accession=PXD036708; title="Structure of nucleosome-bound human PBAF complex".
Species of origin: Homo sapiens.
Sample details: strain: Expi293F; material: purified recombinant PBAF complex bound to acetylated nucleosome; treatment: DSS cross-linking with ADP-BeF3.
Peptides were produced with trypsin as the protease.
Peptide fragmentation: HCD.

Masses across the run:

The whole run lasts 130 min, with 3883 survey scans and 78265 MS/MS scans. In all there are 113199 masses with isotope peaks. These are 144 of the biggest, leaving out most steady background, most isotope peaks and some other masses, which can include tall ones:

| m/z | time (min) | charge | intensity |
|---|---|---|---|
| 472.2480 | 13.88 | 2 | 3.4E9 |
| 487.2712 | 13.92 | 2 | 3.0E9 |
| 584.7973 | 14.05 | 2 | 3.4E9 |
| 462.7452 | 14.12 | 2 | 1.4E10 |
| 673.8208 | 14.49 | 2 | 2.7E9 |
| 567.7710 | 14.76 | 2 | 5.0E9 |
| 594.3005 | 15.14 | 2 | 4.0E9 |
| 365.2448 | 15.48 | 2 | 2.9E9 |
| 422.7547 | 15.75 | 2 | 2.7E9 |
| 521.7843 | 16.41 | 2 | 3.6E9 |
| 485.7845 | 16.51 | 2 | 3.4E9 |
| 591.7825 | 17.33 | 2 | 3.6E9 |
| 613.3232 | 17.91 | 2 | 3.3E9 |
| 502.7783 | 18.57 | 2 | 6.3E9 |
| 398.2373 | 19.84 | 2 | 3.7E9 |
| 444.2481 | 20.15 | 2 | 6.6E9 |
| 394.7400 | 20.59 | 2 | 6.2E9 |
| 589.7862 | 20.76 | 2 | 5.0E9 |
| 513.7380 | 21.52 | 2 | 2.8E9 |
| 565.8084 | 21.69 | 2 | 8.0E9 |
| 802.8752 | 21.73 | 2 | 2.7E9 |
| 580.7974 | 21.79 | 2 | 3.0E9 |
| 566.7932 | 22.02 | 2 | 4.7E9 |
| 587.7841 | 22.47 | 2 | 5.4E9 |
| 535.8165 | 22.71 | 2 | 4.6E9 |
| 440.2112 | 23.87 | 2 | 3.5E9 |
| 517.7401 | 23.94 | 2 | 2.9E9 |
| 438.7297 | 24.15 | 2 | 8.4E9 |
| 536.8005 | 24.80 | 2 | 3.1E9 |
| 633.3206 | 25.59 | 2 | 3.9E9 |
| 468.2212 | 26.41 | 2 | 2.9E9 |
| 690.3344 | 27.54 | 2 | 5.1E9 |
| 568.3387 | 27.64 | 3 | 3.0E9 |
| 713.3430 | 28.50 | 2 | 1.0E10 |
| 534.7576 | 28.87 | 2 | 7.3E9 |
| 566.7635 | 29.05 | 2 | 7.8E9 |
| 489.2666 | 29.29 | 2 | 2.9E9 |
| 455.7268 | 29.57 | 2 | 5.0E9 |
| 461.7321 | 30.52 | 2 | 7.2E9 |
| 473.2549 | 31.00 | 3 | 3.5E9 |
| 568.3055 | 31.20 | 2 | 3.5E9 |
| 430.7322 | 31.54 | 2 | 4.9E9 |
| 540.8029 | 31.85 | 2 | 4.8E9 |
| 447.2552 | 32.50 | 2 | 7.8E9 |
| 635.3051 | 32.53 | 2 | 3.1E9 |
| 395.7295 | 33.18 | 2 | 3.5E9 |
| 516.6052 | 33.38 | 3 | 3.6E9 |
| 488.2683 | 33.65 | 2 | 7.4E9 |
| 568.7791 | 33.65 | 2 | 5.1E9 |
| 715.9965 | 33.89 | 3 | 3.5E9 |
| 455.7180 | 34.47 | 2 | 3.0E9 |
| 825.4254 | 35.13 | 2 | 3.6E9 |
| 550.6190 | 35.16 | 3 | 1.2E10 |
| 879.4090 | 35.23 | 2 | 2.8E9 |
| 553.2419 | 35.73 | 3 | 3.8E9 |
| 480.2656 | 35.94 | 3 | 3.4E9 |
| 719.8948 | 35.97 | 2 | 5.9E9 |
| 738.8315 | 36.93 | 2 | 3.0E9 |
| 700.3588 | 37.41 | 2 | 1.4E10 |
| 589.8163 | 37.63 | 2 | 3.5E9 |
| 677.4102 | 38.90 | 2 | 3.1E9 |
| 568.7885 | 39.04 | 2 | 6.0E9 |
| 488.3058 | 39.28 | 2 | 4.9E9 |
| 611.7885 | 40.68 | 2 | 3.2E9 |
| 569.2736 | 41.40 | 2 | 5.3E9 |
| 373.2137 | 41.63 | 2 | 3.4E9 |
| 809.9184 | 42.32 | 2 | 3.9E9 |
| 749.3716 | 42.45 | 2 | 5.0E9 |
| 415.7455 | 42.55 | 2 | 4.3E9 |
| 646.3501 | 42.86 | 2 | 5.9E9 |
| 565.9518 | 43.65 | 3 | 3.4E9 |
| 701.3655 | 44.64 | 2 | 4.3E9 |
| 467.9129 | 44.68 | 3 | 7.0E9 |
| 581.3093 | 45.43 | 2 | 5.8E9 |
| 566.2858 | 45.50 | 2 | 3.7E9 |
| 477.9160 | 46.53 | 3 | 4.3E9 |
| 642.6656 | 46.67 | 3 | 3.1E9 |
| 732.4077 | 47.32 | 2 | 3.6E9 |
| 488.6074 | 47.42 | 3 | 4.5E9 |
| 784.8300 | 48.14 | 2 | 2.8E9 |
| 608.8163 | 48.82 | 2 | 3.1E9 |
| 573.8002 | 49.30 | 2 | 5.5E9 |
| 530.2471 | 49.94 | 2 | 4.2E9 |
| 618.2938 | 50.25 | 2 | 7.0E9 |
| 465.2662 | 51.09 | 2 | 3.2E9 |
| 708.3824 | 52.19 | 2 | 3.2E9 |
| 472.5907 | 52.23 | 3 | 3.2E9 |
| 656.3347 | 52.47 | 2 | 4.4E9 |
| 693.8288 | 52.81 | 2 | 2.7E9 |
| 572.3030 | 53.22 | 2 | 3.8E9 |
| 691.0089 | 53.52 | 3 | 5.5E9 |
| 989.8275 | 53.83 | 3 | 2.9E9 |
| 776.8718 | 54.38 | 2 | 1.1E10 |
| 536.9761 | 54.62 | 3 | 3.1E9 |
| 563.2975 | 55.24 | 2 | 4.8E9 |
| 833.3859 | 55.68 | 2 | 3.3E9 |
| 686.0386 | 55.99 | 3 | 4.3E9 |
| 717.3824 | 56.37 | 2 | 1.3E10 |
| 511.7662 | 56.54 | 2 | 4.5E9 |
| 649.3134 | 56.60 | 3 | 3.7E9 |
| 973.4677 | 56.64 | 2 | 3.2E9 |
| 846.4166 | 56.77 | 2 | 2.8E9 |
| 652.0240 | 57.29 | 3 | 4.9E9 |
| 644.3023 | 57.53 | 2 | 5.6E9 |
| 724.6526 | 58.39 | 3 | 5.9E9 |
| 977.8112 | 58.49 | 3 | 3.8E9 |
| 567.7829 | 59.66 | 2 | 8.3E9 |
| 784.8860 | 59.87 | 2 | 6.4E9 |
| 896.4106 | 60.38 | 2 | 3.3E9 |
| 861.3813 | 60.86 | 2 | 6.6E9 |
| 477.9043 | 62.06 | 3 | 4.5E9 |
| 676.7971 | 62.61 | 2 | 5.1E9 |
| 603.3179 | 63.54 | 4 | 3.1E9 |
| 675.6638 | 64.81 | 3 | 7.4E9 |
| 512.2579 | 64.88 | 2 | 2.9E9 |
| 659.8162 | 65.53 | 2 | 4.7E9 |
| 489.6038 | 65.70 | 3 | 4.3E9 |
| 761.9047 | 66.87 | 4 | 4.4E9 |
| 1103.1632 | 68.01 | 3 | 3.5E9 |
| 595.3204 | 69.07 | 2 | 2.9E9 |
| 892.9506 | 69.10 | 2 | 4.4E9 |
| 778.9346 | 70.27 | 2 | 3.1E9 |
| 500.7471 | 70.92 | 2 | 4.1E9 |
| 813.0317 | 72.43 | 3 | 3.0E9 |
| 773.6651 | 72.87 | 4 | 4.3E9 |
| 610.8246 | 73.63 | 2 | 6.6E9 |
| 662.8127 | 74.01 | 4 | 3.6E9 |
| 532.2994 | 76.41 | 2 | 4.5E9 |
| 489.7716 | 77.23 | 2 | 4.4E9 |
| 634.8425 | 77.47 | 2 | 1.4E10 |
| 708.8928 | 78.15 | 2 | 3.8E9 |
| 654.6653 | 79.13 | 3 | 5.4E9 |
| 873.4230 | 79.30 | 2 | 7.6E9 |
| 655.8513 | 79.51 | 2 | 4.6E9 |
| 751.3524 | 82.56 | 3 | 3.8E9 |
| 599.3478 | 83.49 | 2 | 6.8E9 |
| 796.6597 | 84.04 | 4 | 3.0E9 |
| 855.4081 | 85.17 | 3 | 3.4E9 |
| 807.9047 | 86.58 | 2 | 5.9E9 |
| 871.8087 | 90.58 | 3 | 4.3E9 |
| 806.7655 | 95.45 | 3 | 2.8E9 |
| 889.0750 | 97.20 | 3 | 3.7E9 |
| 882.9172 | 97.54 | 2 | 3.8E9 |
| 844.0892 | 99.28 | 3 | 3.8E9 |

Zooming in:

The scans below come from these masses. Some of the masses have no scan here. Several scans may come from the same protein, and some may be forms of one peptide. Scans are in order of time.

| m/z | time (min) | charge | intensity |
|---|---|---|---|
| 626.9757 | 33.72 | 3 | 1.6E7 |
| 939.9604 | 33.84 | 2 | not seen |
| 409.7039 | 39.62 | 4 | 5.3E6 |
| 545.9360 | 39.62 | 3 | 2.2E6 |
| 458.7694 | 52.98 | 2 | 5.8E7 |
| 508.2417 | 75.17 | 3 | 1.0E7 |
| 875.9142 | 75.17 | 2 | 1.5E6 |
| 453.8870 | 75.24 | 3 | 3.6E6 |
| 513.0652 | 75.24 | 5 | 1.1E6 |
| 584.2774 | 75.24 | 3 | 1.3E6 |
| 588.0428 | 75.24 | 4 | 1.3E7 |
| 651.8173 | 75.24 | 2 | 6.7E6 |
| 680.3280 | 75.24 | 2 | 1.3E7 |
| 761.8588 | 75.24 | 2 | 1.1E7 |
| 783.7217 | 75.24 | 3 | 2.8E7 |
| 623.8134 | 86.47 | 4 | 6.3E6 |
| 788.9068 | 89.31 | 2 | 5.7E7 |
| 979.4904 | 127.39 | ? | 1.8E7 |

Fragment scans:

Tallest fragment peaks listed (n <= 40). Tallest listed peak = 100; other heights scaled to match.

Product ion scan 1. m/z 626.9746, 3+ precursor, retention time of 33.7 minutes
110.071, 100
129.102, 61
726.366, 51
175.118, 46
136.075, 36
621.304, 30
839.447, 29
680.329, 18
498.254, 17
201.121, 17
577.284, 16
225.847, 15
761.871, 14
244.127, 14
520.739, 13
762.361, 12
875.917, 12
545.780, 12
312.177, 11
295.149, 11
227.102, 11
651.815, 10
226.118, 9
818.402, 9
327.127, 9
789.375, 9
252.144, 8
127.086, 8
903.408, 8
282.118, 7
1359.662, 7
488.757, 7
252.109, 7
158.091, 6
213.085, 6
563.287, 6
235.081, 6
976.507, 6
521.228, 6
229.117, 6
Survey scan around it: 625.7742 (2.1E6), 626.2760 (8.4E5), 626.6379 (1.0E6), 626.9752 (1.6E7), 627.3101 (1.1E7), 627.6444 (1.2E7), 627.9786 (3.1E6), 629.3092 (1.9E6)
First choice: KDLYGPDNHLVEWHR
Assignment confidence: high, 99%
Source protein: SWI/SNF-related matrix-associated actin-dependent regulator of chromatin subfamily D member 1 (SMARCD1, Q96GM5) (or a close relative)
Identified fragments:
110.071, 100 <imm(H)>
129.102, 61 <unknown>
726.366, 51 <y5>
175.118, 46 <y1>
136.075, 36 <imm(Y)>
621.304, 30 <parent-NH3+++>
839.447, 29 <y6>
680.329, 18 <y11++>
498.254, 17 <y3>
201.121, 17 <int DL-CO>
577.284, 16 <b10++>
225.847, 15 <unknown>
761.871, 14 <unknown>
244.127, 14 <b2>
520.739, 13 <b9++>
762.361, 12 <unknown>
875.917, 12 <y14++>
545.780, 12 <y8++>
312.177, 11 <y2>
295.149, 11 <y2-NH3>
227.102, 11 <b2-NH3>
651.815, 10 <y10++>
226.118, 9 <b2-H2O>
818.402, 9 <y13++>
327.127, 9 <int PDN>
789.375, 9 <b7>
252.144, 8 <unknown>
127.086, 8 <unknown>
903.408, 8 <b8>
282.118, 7 <unknown>
1359.662, 7 <y11>
488.757, 7 <y7++>
252.109, 7 <int NH>
158.091, 6 <y1-NH3>
213.085, 6 <int PD>
563.287, 6 <unknown>
235.081, 6 <unknown>
976.507, 6 <y7>
521.228, 6 <unknown>
229.117, 6 <int DL>

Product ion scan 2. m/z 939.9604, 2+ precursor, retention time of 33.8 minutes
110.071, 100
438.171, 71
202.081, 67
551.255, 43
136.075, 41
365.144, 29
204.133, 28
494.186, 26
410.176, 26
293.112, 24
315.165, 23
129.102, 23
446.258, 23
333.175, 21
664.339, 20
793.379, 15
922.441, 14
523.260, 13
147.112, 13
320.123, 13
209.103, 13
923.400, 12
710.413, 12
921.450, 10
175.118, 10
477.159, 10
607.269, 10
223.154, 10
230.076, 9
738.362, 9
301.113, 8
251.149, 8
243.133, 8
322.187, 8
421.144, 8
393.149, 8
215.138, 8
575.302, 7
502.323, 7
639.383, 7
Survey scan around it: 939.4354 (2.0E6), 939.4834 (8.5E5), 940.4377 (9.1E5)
First choice: no confident match

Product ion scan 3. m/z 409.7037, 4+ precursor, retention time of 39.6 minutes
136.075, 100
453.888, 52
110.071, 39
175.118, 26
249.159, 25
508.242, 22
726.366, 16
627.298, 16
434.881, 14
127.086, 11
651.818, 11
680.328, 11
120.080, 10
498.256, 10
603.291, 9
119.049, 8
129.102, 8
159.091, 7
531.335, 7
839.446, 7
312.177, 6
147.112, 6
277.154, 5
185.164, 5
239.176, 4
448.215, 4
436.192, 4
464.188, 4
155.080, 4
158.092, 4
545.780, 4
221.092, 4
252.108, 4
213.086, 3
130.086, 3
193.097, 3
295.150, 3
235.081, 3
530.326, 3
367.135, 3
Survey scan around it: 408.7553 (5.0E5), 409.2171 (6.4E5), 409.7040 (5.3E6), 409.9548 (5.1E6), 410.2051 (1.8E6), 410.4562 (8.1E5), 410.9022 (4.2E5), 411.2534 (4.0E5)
Against scan 1, the neutral mass is about 243.12 Da lighter. The peaks in common include scan 1's y1, y2, y3, y5, y6, y8++, y10++ and y11++.
First choice: LYGPDNHLVEWHR
Assignment confidence: high, 99%
Source protein: SWI/SNF-related matrix-associated actin-dependent regulator of chromatin subfamily D member 1 (SMARCD1, Q96GM5) (or a close relative)
Identified fragments:
136.075, 100 <imm(Y)>
453.888, 52 <y11+++>
110.071, 39 <imm(H)>
175.118, 26 <y1>
249.159, 25 <a2>
508.242, 22 <y12+++>
726.366, 16 <y5>
627.298, 16 <y4>
434.881, 14 <y10+++>
127.086, 11 <int GP-CO>
651.818, 11 <y10++>
680.328, 11 <y11++>
120.080, 10 <unknown>
498.256, 10 <y3>
603.291, 9 <y9++>
119.049, 8 <unknown>
129.102, 8 <unknown>
159.091, 7 <imm(W)>
531.335, 7 <unknown>
839.446, 7 <y6>
312.177, 6 <y2>
147.112, 6 <unknown>
277.154, 5 <b2>
185.164, 5 <unknown>
239.176, 4 <unknown>
448.215, 4 <unknown>
436.192, 4 <unknown>
464.188, 4 <int PDNH>
155.080, 4 <int GP>
158.092, 4 <y1-NH3>
545.780, 4 <y8++>
221.092, 4 <int YG>
252.108, 4 <int NH>
213.086, 3 <int PD>
130.086, 3 <unknown>
193.097, 3 <int YG-CO>
295.150, 3 <y2-NH3>
235.081, 3 <unknown>
530.326, 3 <unknown>
367.135, 3 <int DNH>

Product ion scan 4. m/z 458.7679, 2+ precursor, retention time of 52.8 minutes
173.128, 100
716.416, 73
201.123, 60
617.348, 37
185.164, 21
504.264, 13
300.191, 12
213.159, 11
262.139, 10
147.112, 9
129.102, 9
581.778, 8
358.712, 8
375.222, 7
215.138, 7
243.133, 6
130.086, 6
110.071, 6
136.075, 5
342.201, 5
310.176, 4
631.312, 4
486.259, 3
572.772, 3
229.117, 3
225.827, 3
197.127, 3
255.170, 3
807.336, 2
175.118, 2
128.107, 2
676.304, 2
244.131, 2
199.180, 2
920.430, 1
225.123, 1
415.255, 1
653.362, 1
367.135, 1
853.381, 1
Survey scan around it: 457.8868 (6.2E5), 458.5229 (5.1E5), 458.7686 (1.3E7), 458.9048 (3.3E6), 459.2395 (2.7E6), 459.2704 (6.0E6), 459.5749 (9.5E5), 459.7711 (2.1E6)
First choice: SLVIELDK
Assignment confidence: high, 99%
Source protein: SWI/SNF-related matrix-associated actin-dependent regulator of chromatin subfamily D member 1 (SMARCD1, Q96GM5) (or a close relative)
Identified fragments:
173.128, 100 <a2>
716.416, 73 <y6>
201.123, 60 <b2>
617.348, 37 <y5>
185.164, 21 <int LV-CO>
504.264, 13 <y4>
300.191, 12 <b3>
213.159, 11 <int LV>
262.139, 10 <y2>
147.112, 9 <y1>
129.102, 9 <y1-H2O>
581.778, 8 <unknown>
358.712, 8 <y6++>
375.222, 7 <y3>
215.138, 7 <int IE-CO>
243.133, 6 <int IE>
130.086, 6 <y1-NH3>
110.071, 6 <unknown>
136.075, 5 <unknown>
342.201, 5 <int VIE>
310.176, 4 <unknown>
631.312, 4 <unknown>
486.259, 3 <y4-H2O>
572.772, 3 <unknown>
229.117, 3 <int LD>
225.827, 3 <unknown>
197.127, 3 <unknown>
255.170, 3 <unknown>
807.336, 2 <unknown>
175.118, 2 <unknown>
128.107, 2 <unknown>
676.304, 2 <unknown>
244.131, 2 <y2-H2O>
199.180, 2 <unknown>
920.430, 1 <unknown>
225.123, 1 <int IE-H2O>
415.255, 1 <y7++>
653.362, 1 <unknown>
367.135, 1 <unknown>
853.381, 1 <unknown>

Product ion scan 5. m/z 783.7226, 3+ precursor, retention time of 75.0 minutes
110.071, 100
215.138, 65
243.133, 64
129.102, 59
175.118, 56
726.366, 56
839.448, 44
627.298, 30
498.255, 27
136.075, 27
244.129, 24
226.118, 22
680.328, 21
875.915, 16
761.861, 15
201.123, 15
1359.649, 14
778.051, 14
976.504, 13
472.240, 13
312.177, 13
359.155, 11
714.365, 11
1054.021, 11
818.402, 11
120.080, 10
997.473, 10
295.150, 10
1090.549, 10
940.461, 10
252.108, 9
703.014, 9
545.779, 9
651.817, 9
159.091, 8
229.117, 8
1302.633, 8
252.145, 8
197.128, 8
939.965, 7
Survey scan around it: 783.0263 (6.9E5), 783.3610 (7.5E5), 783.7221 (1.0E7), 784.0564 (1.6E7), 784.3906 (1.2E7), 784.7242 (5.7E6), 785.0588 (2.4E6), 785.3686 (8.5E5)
Compared with scan 1, this peptide measures about 470.24 Da heavier. Recurring here: that scan's y6, y7, y8++, y10++, y11, y11++, y13++ and y14++. Shifted by that mass: that scan's b2 to 714.365 (b6 here).
First choice: IELDKDLYGPDNHLVEWHR
Assignment confidence: high, 99%
Source protein: SWI/SNF-related matrix-associated actin-dependent regulator of chromatin subfamily D member 1 (SMARCD1, Q96GM5) (or a close relative)
Identified fragments:
110.071, 100 <imm(H)>
215.138, 65 <a2>
243.133, 64 <b2>
129.102, 59 <unknown>
175.118, 56 <y1>
726.366, 56 <y5>
839.448, 44 <y6>
627.298, 30 <y4>
498.255, 27 <y3>
136.075, 27 <imm(Y)>
244.129, 24 <int DK>
226.118, 22 <unknown>
680.328, 21 <y11++>
875.915, 16 <y14++>
761.861, 15 <y12++>
201.123, 15 <int LD-CO>
1359.649, 14 <y11>
778.051, 14 <parent-NH3+++>
976.504, 13 <y7>
472.240, 13 <int LDKD>
312.177, 13 <y2>
359.155, 11 <int DKD>
714.365, 11 <b6>
1054.021, 11 <y17++>
818.402, 11 <y13++>
120.080, 10 <unknown>
997.473, 10 <y16++>
295.150, 10 <y2-NH3>
1090.549, 10 <y8>
940.461, 10 <y15++ isotope>
252.108, 9 <int NH>
703.014, 9 <y17+++>
545.779, 9 <y8++>
651.817, 9 <y10++>
159.091, 8 <imm(W)>
229.117, 8 <int LD>
1302.633, 8 <y10>
252.145, 8 <unknown>
197.128, 8 <unknown>
939.965, 7 <y15++>

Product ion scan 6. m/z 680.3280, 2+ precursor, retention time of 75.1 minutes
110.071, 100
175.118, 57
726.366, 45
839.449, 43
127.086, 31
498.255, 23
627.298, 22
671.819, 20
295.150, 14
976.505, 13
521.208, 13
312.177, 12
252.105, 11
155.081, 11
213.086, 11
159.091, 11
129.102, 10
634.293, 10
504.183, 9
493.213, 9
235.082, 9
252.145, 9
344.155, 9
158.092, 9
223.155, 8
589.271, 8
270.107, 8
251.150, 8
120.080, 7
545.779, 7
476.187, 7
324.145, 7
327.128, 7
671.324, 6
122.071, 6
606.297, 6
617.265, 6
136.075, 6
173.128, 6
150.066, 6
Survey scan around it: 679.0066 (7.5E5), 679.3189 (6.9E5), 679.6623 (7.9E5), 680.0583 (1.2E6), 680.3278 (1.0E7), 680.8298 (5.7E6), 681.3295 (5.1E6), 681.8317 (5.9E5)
Compared with scan 3, this peptide measures about 276.14 Da lighter. Recurring here: scan 3's y1, y2, y3, y4, y5, y6 and y8++.
First choice: GPDNHLVEWHR
Assignment confidence: high, 99%
Source protein: SWI/SNF-related matrix-associated actin-dependent regulator of chromatin subfamily D member 1 (SMARCD1, Q96GM5) (or a close relative)
Identified fragments:
110.071, 100 <imm(H)>
175.118, 57 <y1>
726.366, 45 <y5>
839.449, 43 <y6>
127.086, 31 <a2>
498.255, 23 <y3>
627.298, 22 <y4>
671.819, 20 <parent-NH3++>
295.150, 14 <y2-NH3>
976.505, 13 <y7>
521.208, 13 <b5>
312.177, 12 <y2>
252.105, 11 <b5-H2O++>
155.081, 11 <b2>
213.086, 11 <int PD>
159.091, 11 <imm(W)>
129.102, 10 <unknown>
634.293, 10 <b6>
504.183, 9 <b5-NH3>
493.213, 9 <a5>
235.082, 9 <unknown>
252.145, 9 <unknown>
344.155, 9 <unknown>
158.092, 9 <y1-NH3>
223.155, 8 <int HL-CO>
589.271, 8 <unknown>
270.107, 8 <b3>
251.150, 8 <int HL>
120.080, 7 <unknown>
545.779, 7 <y8++>
476.187, 7 <unknown>
324.145, 7 <int WH>
327.128, 7 <int PDN>
671.324, 6 <parent-H2O++>
122.071, 6 <unknown>
606.297, 6 <a6>
617.265, 6 <b6-NH3>
136.075, 6 <unknown>
173.128, 6 <unknown>
150.066, 6 <unknown>

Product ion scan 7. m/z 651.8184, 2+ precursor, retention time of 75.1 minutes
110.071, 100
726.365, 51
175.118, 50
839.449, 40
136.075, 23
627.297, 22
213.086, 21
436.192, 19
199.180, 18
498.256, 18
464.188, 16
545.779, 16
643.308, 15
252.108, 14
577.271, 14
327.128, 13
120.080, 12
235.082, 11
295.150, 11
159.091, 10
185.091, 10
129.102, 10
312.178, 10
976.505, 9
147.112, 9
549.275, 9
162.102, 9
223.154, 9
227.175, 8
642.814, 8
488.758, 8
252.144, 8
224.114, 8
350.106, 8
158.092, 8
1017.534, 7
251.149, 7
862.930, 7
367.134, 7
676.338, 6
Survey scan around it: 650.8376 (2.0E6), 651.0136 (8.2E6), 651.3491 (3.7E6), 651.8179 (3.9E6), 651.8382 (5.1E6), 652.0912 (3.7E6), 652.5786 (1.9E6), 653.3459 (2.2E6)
Against scan 6, this peptide measures about 57.02 Da lighter. The two peak together, so the shorter may have broken off the longer in the ion source. Shared peaks include that scan's y1, y2, y3, y4, y5, y6, y7 and y8++. Moved by the same mass: that scan's b3 to 213.086 (b2 here), b5 to 464.188 (b4 here), b6 to 577.271 (b5 here).
First choice: PDNHLVEWHR
Assignment confidence: high, 99%
Source protein: SWI/SNF-related matrix-associated actin-dependent regulator of chromatin subfamily D member 1 (SMARCD1, Q96GM5) (or a close relative)
Identified fragments:
110.071, 100 <imm(H)>
726.365, 51 <y5>
175.118, 50 <y1>
839.449, 40 <y6>
136.075, 23 <unknown>
627.297, 22 <y4>
213.086, 21 <b2>
436.192, 19 <a4>
199.180, 18 <unknown>
498.256, 18 <y3>
464.188, 16 <b4>
545.779, 16 <y8++>
643.308, 15 <parent-NH3++>
252.108, 14 <int NH>
577.271, 14 <b5>
327.128, 13 <b3>
120.080, 12 <unknown>
235.082, 11 <unknown>
295.150, 11 <y2-NH3>
159.091, 10 <imm(W)>
185.091, 10 <a2>
129.102, 10 <unknown>
312.178, 10 <y2>
976.505, 9 <y7>
147.112, 9 <unknown>
549.275, 9 <a5>
162.102, 9 <unknown>
223.154, 9 <int HL-CO>
227.175, 8 <unknown>
642.814, 8 <parent-H2O++>
488.758, 8 <y7++>
252.144, 8 <unknown>
224.114, 8 <int NH-CO>
350.106, 8 <unknown>
158.092, 8 <y1-NH3>
1017.534, 7 <unknown>
251.149, 7 <int HL>
862.930, 7 <unknown>
367.134, 7 <int DNH>
676.338, 6 <b6>

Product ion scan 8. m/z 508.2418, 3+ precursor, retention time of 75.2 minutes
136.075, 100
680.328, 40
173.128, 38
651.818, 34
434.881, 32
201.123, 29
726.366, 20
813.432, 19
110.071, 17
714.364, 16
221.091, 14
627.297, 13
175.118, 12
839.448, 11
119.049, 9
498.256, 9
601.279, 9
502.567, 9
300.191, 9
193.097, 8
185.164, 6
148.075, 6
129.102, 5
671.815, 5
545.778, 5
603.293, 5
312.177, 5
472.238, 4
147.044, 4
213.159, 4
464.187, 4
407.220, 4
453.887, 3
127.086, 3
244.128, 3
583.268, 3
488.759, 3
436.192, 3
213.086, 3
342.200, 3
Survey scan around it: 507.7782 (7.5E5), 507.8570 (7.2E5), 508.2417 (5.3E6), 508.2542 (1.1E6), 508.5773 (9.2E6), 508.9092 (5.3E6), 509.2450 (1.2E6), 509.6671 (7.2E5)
Against scan 3, this peptide measures about 113.08 Da lighter. The peaks in common include scan 3's y5, y6, y8++, y9++, y10++, y10+++, y11++ and y11+++.
First choice: YGPDNHLVEWHR
Assignment confidence: high, 99%
Source protein: SWI/SNF-related matrix-associated actin-dependent regulator of chromatin subfamily D member 1 (SMARCD1, Q96GM5) (or a close relative)
Identified fragments:
136.075, 100 <imm(Y)>
680.328, 40 <y11++>
173.128, 38 <unknown>
651.818, 34 <y10++>
434.881, 32 <y10+++>
201.123, 29 <unknown>
726.366, 20 <y5>
813.432, 19 <unknown>
110.071, 17 <imm(H)>
714.364, 16 <unknown>
221.091, 14 <b2>
627.297, 13 <y4>
175.118, 12 <y1>
839.448, 11 <y6>
119.049, 9 <unknown>
498.256, 9 <y3>
601.279, 9 <unknown>
502.567, 9 <parent-NH3+++>
300.191, 9 <unknown>
193.097, 8 <a2>
185.164, 6 <int LV-CO>
148.075, 6 <unknown>
129.102, 5 <unknown>
671.815, 5 <y11-NH3++>
545.778, 5 <y8++>
603.293, 5 <y9++>
312.177, 5 <y2>
472.238, 4 <unknown>
147.044, 4 <unknown>
213.159, 4 <int LV>
464.187, 4 <int PDNH>
407.220, 4 <unknown>
453.887, 3 <y11+++>
127.086, 3 <unknown>
244.128, 3 <unknown>
583.268, 3 <unknown>
488.759, 3 <y7++>
436.192, 3 <unknown>
213.086, 3 <int PD>
342.200, 3 <int LVE>

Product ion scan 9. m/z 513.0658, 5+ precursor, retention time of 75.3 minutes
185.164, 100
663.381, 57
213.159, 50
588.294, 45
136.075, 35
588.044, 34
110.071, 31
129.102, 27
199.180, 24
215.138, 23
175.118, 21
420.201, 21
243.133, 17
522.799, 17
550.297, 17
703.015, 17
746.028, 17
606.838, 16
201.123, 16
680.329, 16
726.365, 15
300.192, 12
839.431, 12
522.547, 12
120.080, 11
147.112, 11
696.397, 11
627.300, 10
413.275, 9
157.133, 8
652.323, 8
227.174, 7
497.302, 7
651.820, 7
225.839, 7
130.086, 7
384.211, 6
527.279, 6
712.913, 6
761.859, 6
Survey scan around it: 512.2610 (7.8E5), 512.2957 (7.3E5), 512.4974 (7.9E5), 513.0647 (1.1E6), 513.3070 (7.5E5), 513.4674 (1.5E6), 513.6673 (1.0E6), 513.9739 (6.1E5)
Compared with scan 5, this peptide measures about 212.15 Da heavier. The two peak together, so the shorter may have broken off the longer in the ion source. The peaks in common include that scan's y1, y4, y5, y10++, y11++, y12++ and y17+++.
First choice: LVIELDKDLYGPDNHLVEWHR
Assignment confidence: fairly high, 90%
Source protein: SWI/SNF-related matrix-associated actin-dependent regulator of chromatin subfamily D member 1 (SMARCD1, Q96GM5) (or a close relative)
Identified fragments:
185.164, 100 <a2>
663.381, 57 <unknown>
213.159, 50 <b2>
588.294, 45 <unknown>
136.075, 35 <imm(Y)>
588.044, 34 <unknown>
110.071, 31 <imm(H)>
129.102, 27 <unknown>
199.180, 24 <unknown>
215.138, 23 <int IE-CO>
175.118, 21 <y1>
420.201, 21 <unknown>
243.133, 17 <int IE>
522.799, 17 <unknown>
550.297, 17 <unknown>
703.015, 17 <y17+++>
746.028, 17 <y18+++>
606.838, 16 <unknown>
201.123, 16 <unknown>
680.329, 16 <y11++>
726.365, 15 <y5>
300.192, 12 <unknown>
839.431, 12 <unknown>
522.547, 12 <unknown>
120.080, 11 <unknown>
147.112, 11 <unknown>
696.397, 11 <unknown>
627.300, 10 <y4>
413.275, 9 <unknown>
157.133, 8 <unknown>
652.323, 8 <y10++ isotope>
227.174, 7 <unknown>
497.302, 7 <unknown>
651.820, 7 <y10++>
225.839, 7 <unknown>
130.086, 7 <unknown>
384.211, 6 <unknown>
527.279, 6 <unknown>
712.913, 6 <unknown>
761.859, 6 <y12++>

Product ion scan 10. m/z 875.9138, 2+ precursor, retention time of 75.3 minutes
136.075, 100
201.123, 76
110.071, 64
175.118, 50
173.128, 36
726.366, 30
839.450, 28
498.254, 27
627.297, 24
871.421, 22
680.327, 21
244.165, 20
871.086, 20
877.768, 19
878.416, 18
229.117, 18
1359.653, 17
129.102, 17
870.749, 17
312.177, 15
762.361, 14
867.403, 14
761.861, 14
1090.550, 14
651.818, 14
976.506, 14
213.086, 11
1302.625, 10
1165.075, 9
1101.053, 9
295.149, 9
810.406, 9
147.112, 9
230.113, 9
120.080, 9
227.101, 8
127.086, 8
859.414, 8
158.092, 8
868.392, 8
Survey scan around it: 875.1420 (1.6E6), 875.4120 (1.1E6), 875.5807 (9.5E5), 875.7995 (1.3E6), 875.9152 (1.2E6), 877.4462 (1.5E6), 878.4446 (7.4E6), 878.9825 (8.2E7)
Compared with scan 3, the neutral mass is about 115.03 Da heavier. Recurring here: that scan's y1, y2, y3, y4, y5, y6, y10++ and y11++.
First choice: DLYGPDNHLVEWHR
Assignment confidence: high, 99%
Source protein: SWI/SNF-related matrix-associated actin-dependent regulator of chromatin subfamily D member 1 (SMARCD1, Q96GM5) (or a close relative)
Identified fragments:
136.075, 100 <imm(Y)>
201.123, 76 <a2>
110.071, 64 <imm(H)>
175.118, 50 <y1>
173.128, 36 <unknown>
726.366, 30 <y5>
839.450, 28 <y6>
498.254, 27 <y3>
627.297, 24 <y4>
871.421, 22 <unknown>
680.327, 21 <y11++>
244.165, 20 <unknown>
871.086, 20 <unknown>
877.768, 19 <unknown>
878.416, 18 <unknown>
229.117, 18 <b2>
1359.653, 17 <y11>
129.102, 17 <unknown>
870.749, 17 <unknown>
312.177, 15 <y2>
762.361, 14 <y12++ isotope>
867.403, 14 <parent-NH3++>
761.861, 14 <y12++>
1090.550, 14 <y8>
651.818, 14 <y10++>
976.506, 14 <y7>
213.086, 11 <int PD>
1302.625, 10 <y10>
1165.075, 9 <unknown>
1101.053, 9 <unknown>
295.149, 9 <y2-NH3>
810.406, 9 <unknown>
147.112, 9 <unknown>
230.113, 9 <unknown>
120.080, 9 <unknown>
227.101, 8 <unknown>
127.086, 8 <unknown>
859.414, 8 <unknown>
158.092, 8 <y1-NH3>
868.392, 8 <unknown>

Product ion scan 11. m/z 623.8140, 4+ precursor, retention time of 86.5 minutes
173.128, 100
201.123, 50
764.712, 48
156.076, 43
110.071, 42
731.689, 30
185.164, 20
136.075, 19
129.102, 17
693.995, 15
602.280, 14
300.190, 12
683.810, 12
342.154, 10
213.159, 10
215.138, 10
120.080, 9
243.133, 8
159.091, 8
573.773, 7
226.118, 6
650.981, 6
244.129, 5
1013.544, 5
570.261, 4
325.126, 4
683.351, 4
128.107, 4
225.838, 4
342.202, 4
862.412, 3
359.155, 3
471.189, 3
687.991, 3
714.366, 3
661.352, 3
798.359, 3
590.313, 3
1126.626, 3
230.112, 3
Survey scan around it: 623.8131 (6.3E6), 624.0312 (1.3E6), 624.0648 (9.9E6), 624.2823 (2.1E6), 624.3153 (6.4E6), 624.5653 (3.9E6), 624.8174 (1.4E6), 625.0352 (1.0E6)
First choice: SLVIELDKDLYGPDNHLVEWH
Assignment confidence: high, 99%
Source protein: SWI/SNF-related matrix-associated actin-dependent regulator of chromatin subfamily D member 1 (SMARCD1, Q96GM5) (or a close relative)
Identified fragments:
173.128, 100 <a2>
201.123, 50 <b2>
764.712, 48 <y19+++>
156.076, 43 <y1>
110.071, 42 <imm(H)>
731.689, 30 <y18+++>
185.164, 20 <int LV-CO>
136.075, 19 <imm(Y)>
129.102, 17 <unknown>
693.995, 15 <y17+++>
602.280, 14 <y10++>
300.190, 12 <b3>
683.810, 12 <y11++>
342.154, 10 <y2>
213.159, 10 <int LV>
215.138, 10 <int IE-CO>
120.080, 9 <unknown>
243.133, 8 <int IE>
159.091, 8 <imm(W)>
573.773, 7 <y9++>
226.118, 6 <unknown>
650.981, 6 <y16+++>
244.129, 5 <int DK>
1013.544, 5 <b9>
570.261, 4 <y4>
325.126, 4 <unknown>
683.351, 4 <y5>
128.107, 4 <unknown>
225.838, 4 <unknown>
342.202, 4 <int VIE>
862.412, 3 <unknown>
359.155, 3 <int DKD>
471.189, 3 <unknown>
687.991, 3 <unknown>
714.366, 3 <unknown>
661.352, 3 <unknown>
798.359, 3 <unknown>
590.313, 3 <unknown>
1126.626, 3 <b10>
230.112, 3 <unknown>

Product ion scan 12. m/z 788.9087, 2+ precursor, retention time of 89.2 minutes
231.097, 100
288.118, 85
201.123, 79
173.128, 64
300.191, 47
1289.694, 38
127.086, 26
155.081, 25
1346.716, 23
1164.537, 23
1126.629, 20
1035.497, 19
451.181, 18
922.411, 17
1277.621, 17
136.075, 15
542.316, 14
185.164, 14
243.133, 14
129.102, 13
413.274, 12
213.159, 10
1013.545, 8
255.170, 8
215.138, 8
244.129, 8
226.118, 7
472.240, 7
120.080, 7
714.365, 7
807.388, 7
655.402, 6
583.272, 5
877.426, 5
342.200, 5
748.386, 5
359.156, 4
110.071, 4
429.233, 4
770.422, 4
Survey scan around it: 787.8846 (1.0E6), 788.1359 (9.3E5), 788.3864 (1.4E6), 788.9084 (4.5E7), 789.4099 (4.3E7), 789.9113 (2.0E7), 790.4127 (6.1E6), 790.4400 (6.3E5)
Compared with scan 4, this peptide measures about 660.28 Da heavier. The peaks in common include that scan's b2 and b3. Shifted by that mass: that scan's y1 to 807.388 (y7 here), y2 to 922.411 (y8 here), y3 to 1035.497 (y9 here), y4 to 1164.537 (y10 here), y5 to 1277.621 (y11 here).
First choice: SLVIELDKDLYGPD
Assignment confidence: high, 99%
Source protein: SWI/SNF-related matrix-associated actin-dependent regulator of chromatin subfamily D member 1 (SMARCD1, Q96GM5) (or a close relative)
Identified fragments:
231.097, 100 <y2>
288.118, 85 <y3>
201.123, 79 <b2>
173.128, 64 <a2>
300.191, 47 <b3>
1289.694, 38 <b11>
127.086, 26 <int GP-CO>
155.081, 25 <int GP>
1346.716, 23 <b12>
1164.537, 23 <y10>
1126.629, 20 <b10>
1035.497, 19 <y9>
451.181, 18 <y4>
922.411, 17 <y8>
1277.621, 17 <y11>
136.075, 15 <imm(Y)>
542.316, 14 <b5>
185.164, 14 <int LV-CO>
243.133, 14 <int IE>
129.102, 13 <unknown>
413.274, 12 <b4>
213.159, 10 <int LV>
1013.545, 8 <b9>
255.170, 8 <unknown>
215.138, 8 <int IE-CO>
244.129, 8 <int DK>
226.118, 7 <unknown>
472.240, 7 <int LDKD>
120.080, 7 <unknown>
714.365, 7 <unknown>
807.388, 7 <y7>
655.402, 6 <b6>
583.272, 5 <unknown>
877.426, 5 <unknown>
342.200, 5 <int VIE>
748.386, 5 <unknown>
359.156, 4 <int DKD>
110.071, 4 <unknown>
429.233, 4 <unknown>
770.422, 4 <b7>

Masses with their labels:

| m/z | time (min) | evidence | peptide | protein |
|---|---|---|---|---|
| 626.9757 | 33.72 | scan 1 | KDLYGPDNHLVEWHR | SMARCD1 (or a close relative) |
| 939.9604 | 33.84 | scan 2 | not assigned | - |
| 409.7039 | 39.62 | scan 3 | LYGPDNHLVEWHR | SMARCD1 (or a close relative) |
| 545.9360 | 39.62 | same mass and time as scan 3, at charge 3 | LYGPDNHLVEWHR | SMARCD1 (or a close relative) |
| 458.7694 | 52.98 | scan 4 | SLVIELDK | SMARCD1 (or a close relative) |
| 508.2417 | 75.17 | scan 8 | YGPDNHLVEWHR | SMARCD1 (or a close relative) |
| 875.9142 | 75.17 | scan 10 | DLYGPDNHLVEWHR | SMARCD1 (or a close relative) |
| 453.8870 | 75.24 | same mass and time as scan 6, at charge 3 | GPDNHLVEWHR | SMARCD1 (or a close relative) |
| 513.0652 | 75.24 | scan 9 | LVIELDKDLYGPDNHLVEWHR | SMARCD1 (or a close relative) |
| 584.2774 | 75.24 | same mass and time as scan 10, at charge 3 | DLYGPDNHLVEWHR | SMARCD1 (or a close relative) |
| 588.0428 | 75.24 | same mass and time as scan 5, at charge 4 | IELDKDLYGPDNHLVEWHR | SMARCD1 (or a close relative) |
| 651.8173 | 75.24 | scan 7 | PDNHLVEWHR | SMARCD1 (or a close relative) |
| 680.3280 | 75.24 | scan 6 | GPDNHLVEWHR | SMARCD1 (or a close relative) |
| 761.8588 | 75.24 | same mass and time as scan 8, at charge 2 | YGPDNHLVEWHR | SMARCD1 (or a close relative) |
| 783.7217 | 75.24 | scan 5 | IELDKDLYGPDNHLVEWHR | SMARCD1 (or a close relative) |
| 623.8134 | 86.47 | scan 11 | SLVIELDKDLYGPDNHLVEWH | SMARCD1 (or a close relative) |
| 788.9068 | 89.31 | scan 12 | SLVIELDKDLYGPD | SMARCD1 (or a close relative) |
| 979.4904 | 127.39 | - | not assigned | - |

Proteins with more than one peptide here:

- Scans 1, 3, 4, 5, 6, 7, 8, 9, 10, 11 and 12: 11 peptides of SWI/SNF-related matrix-associated actin-dependent regulator of chromatin subfamily D member 1 (SMARCD1, Q96GM5). These scans cover residues 239-260 of its 515 residues. Each could also come from a close relative.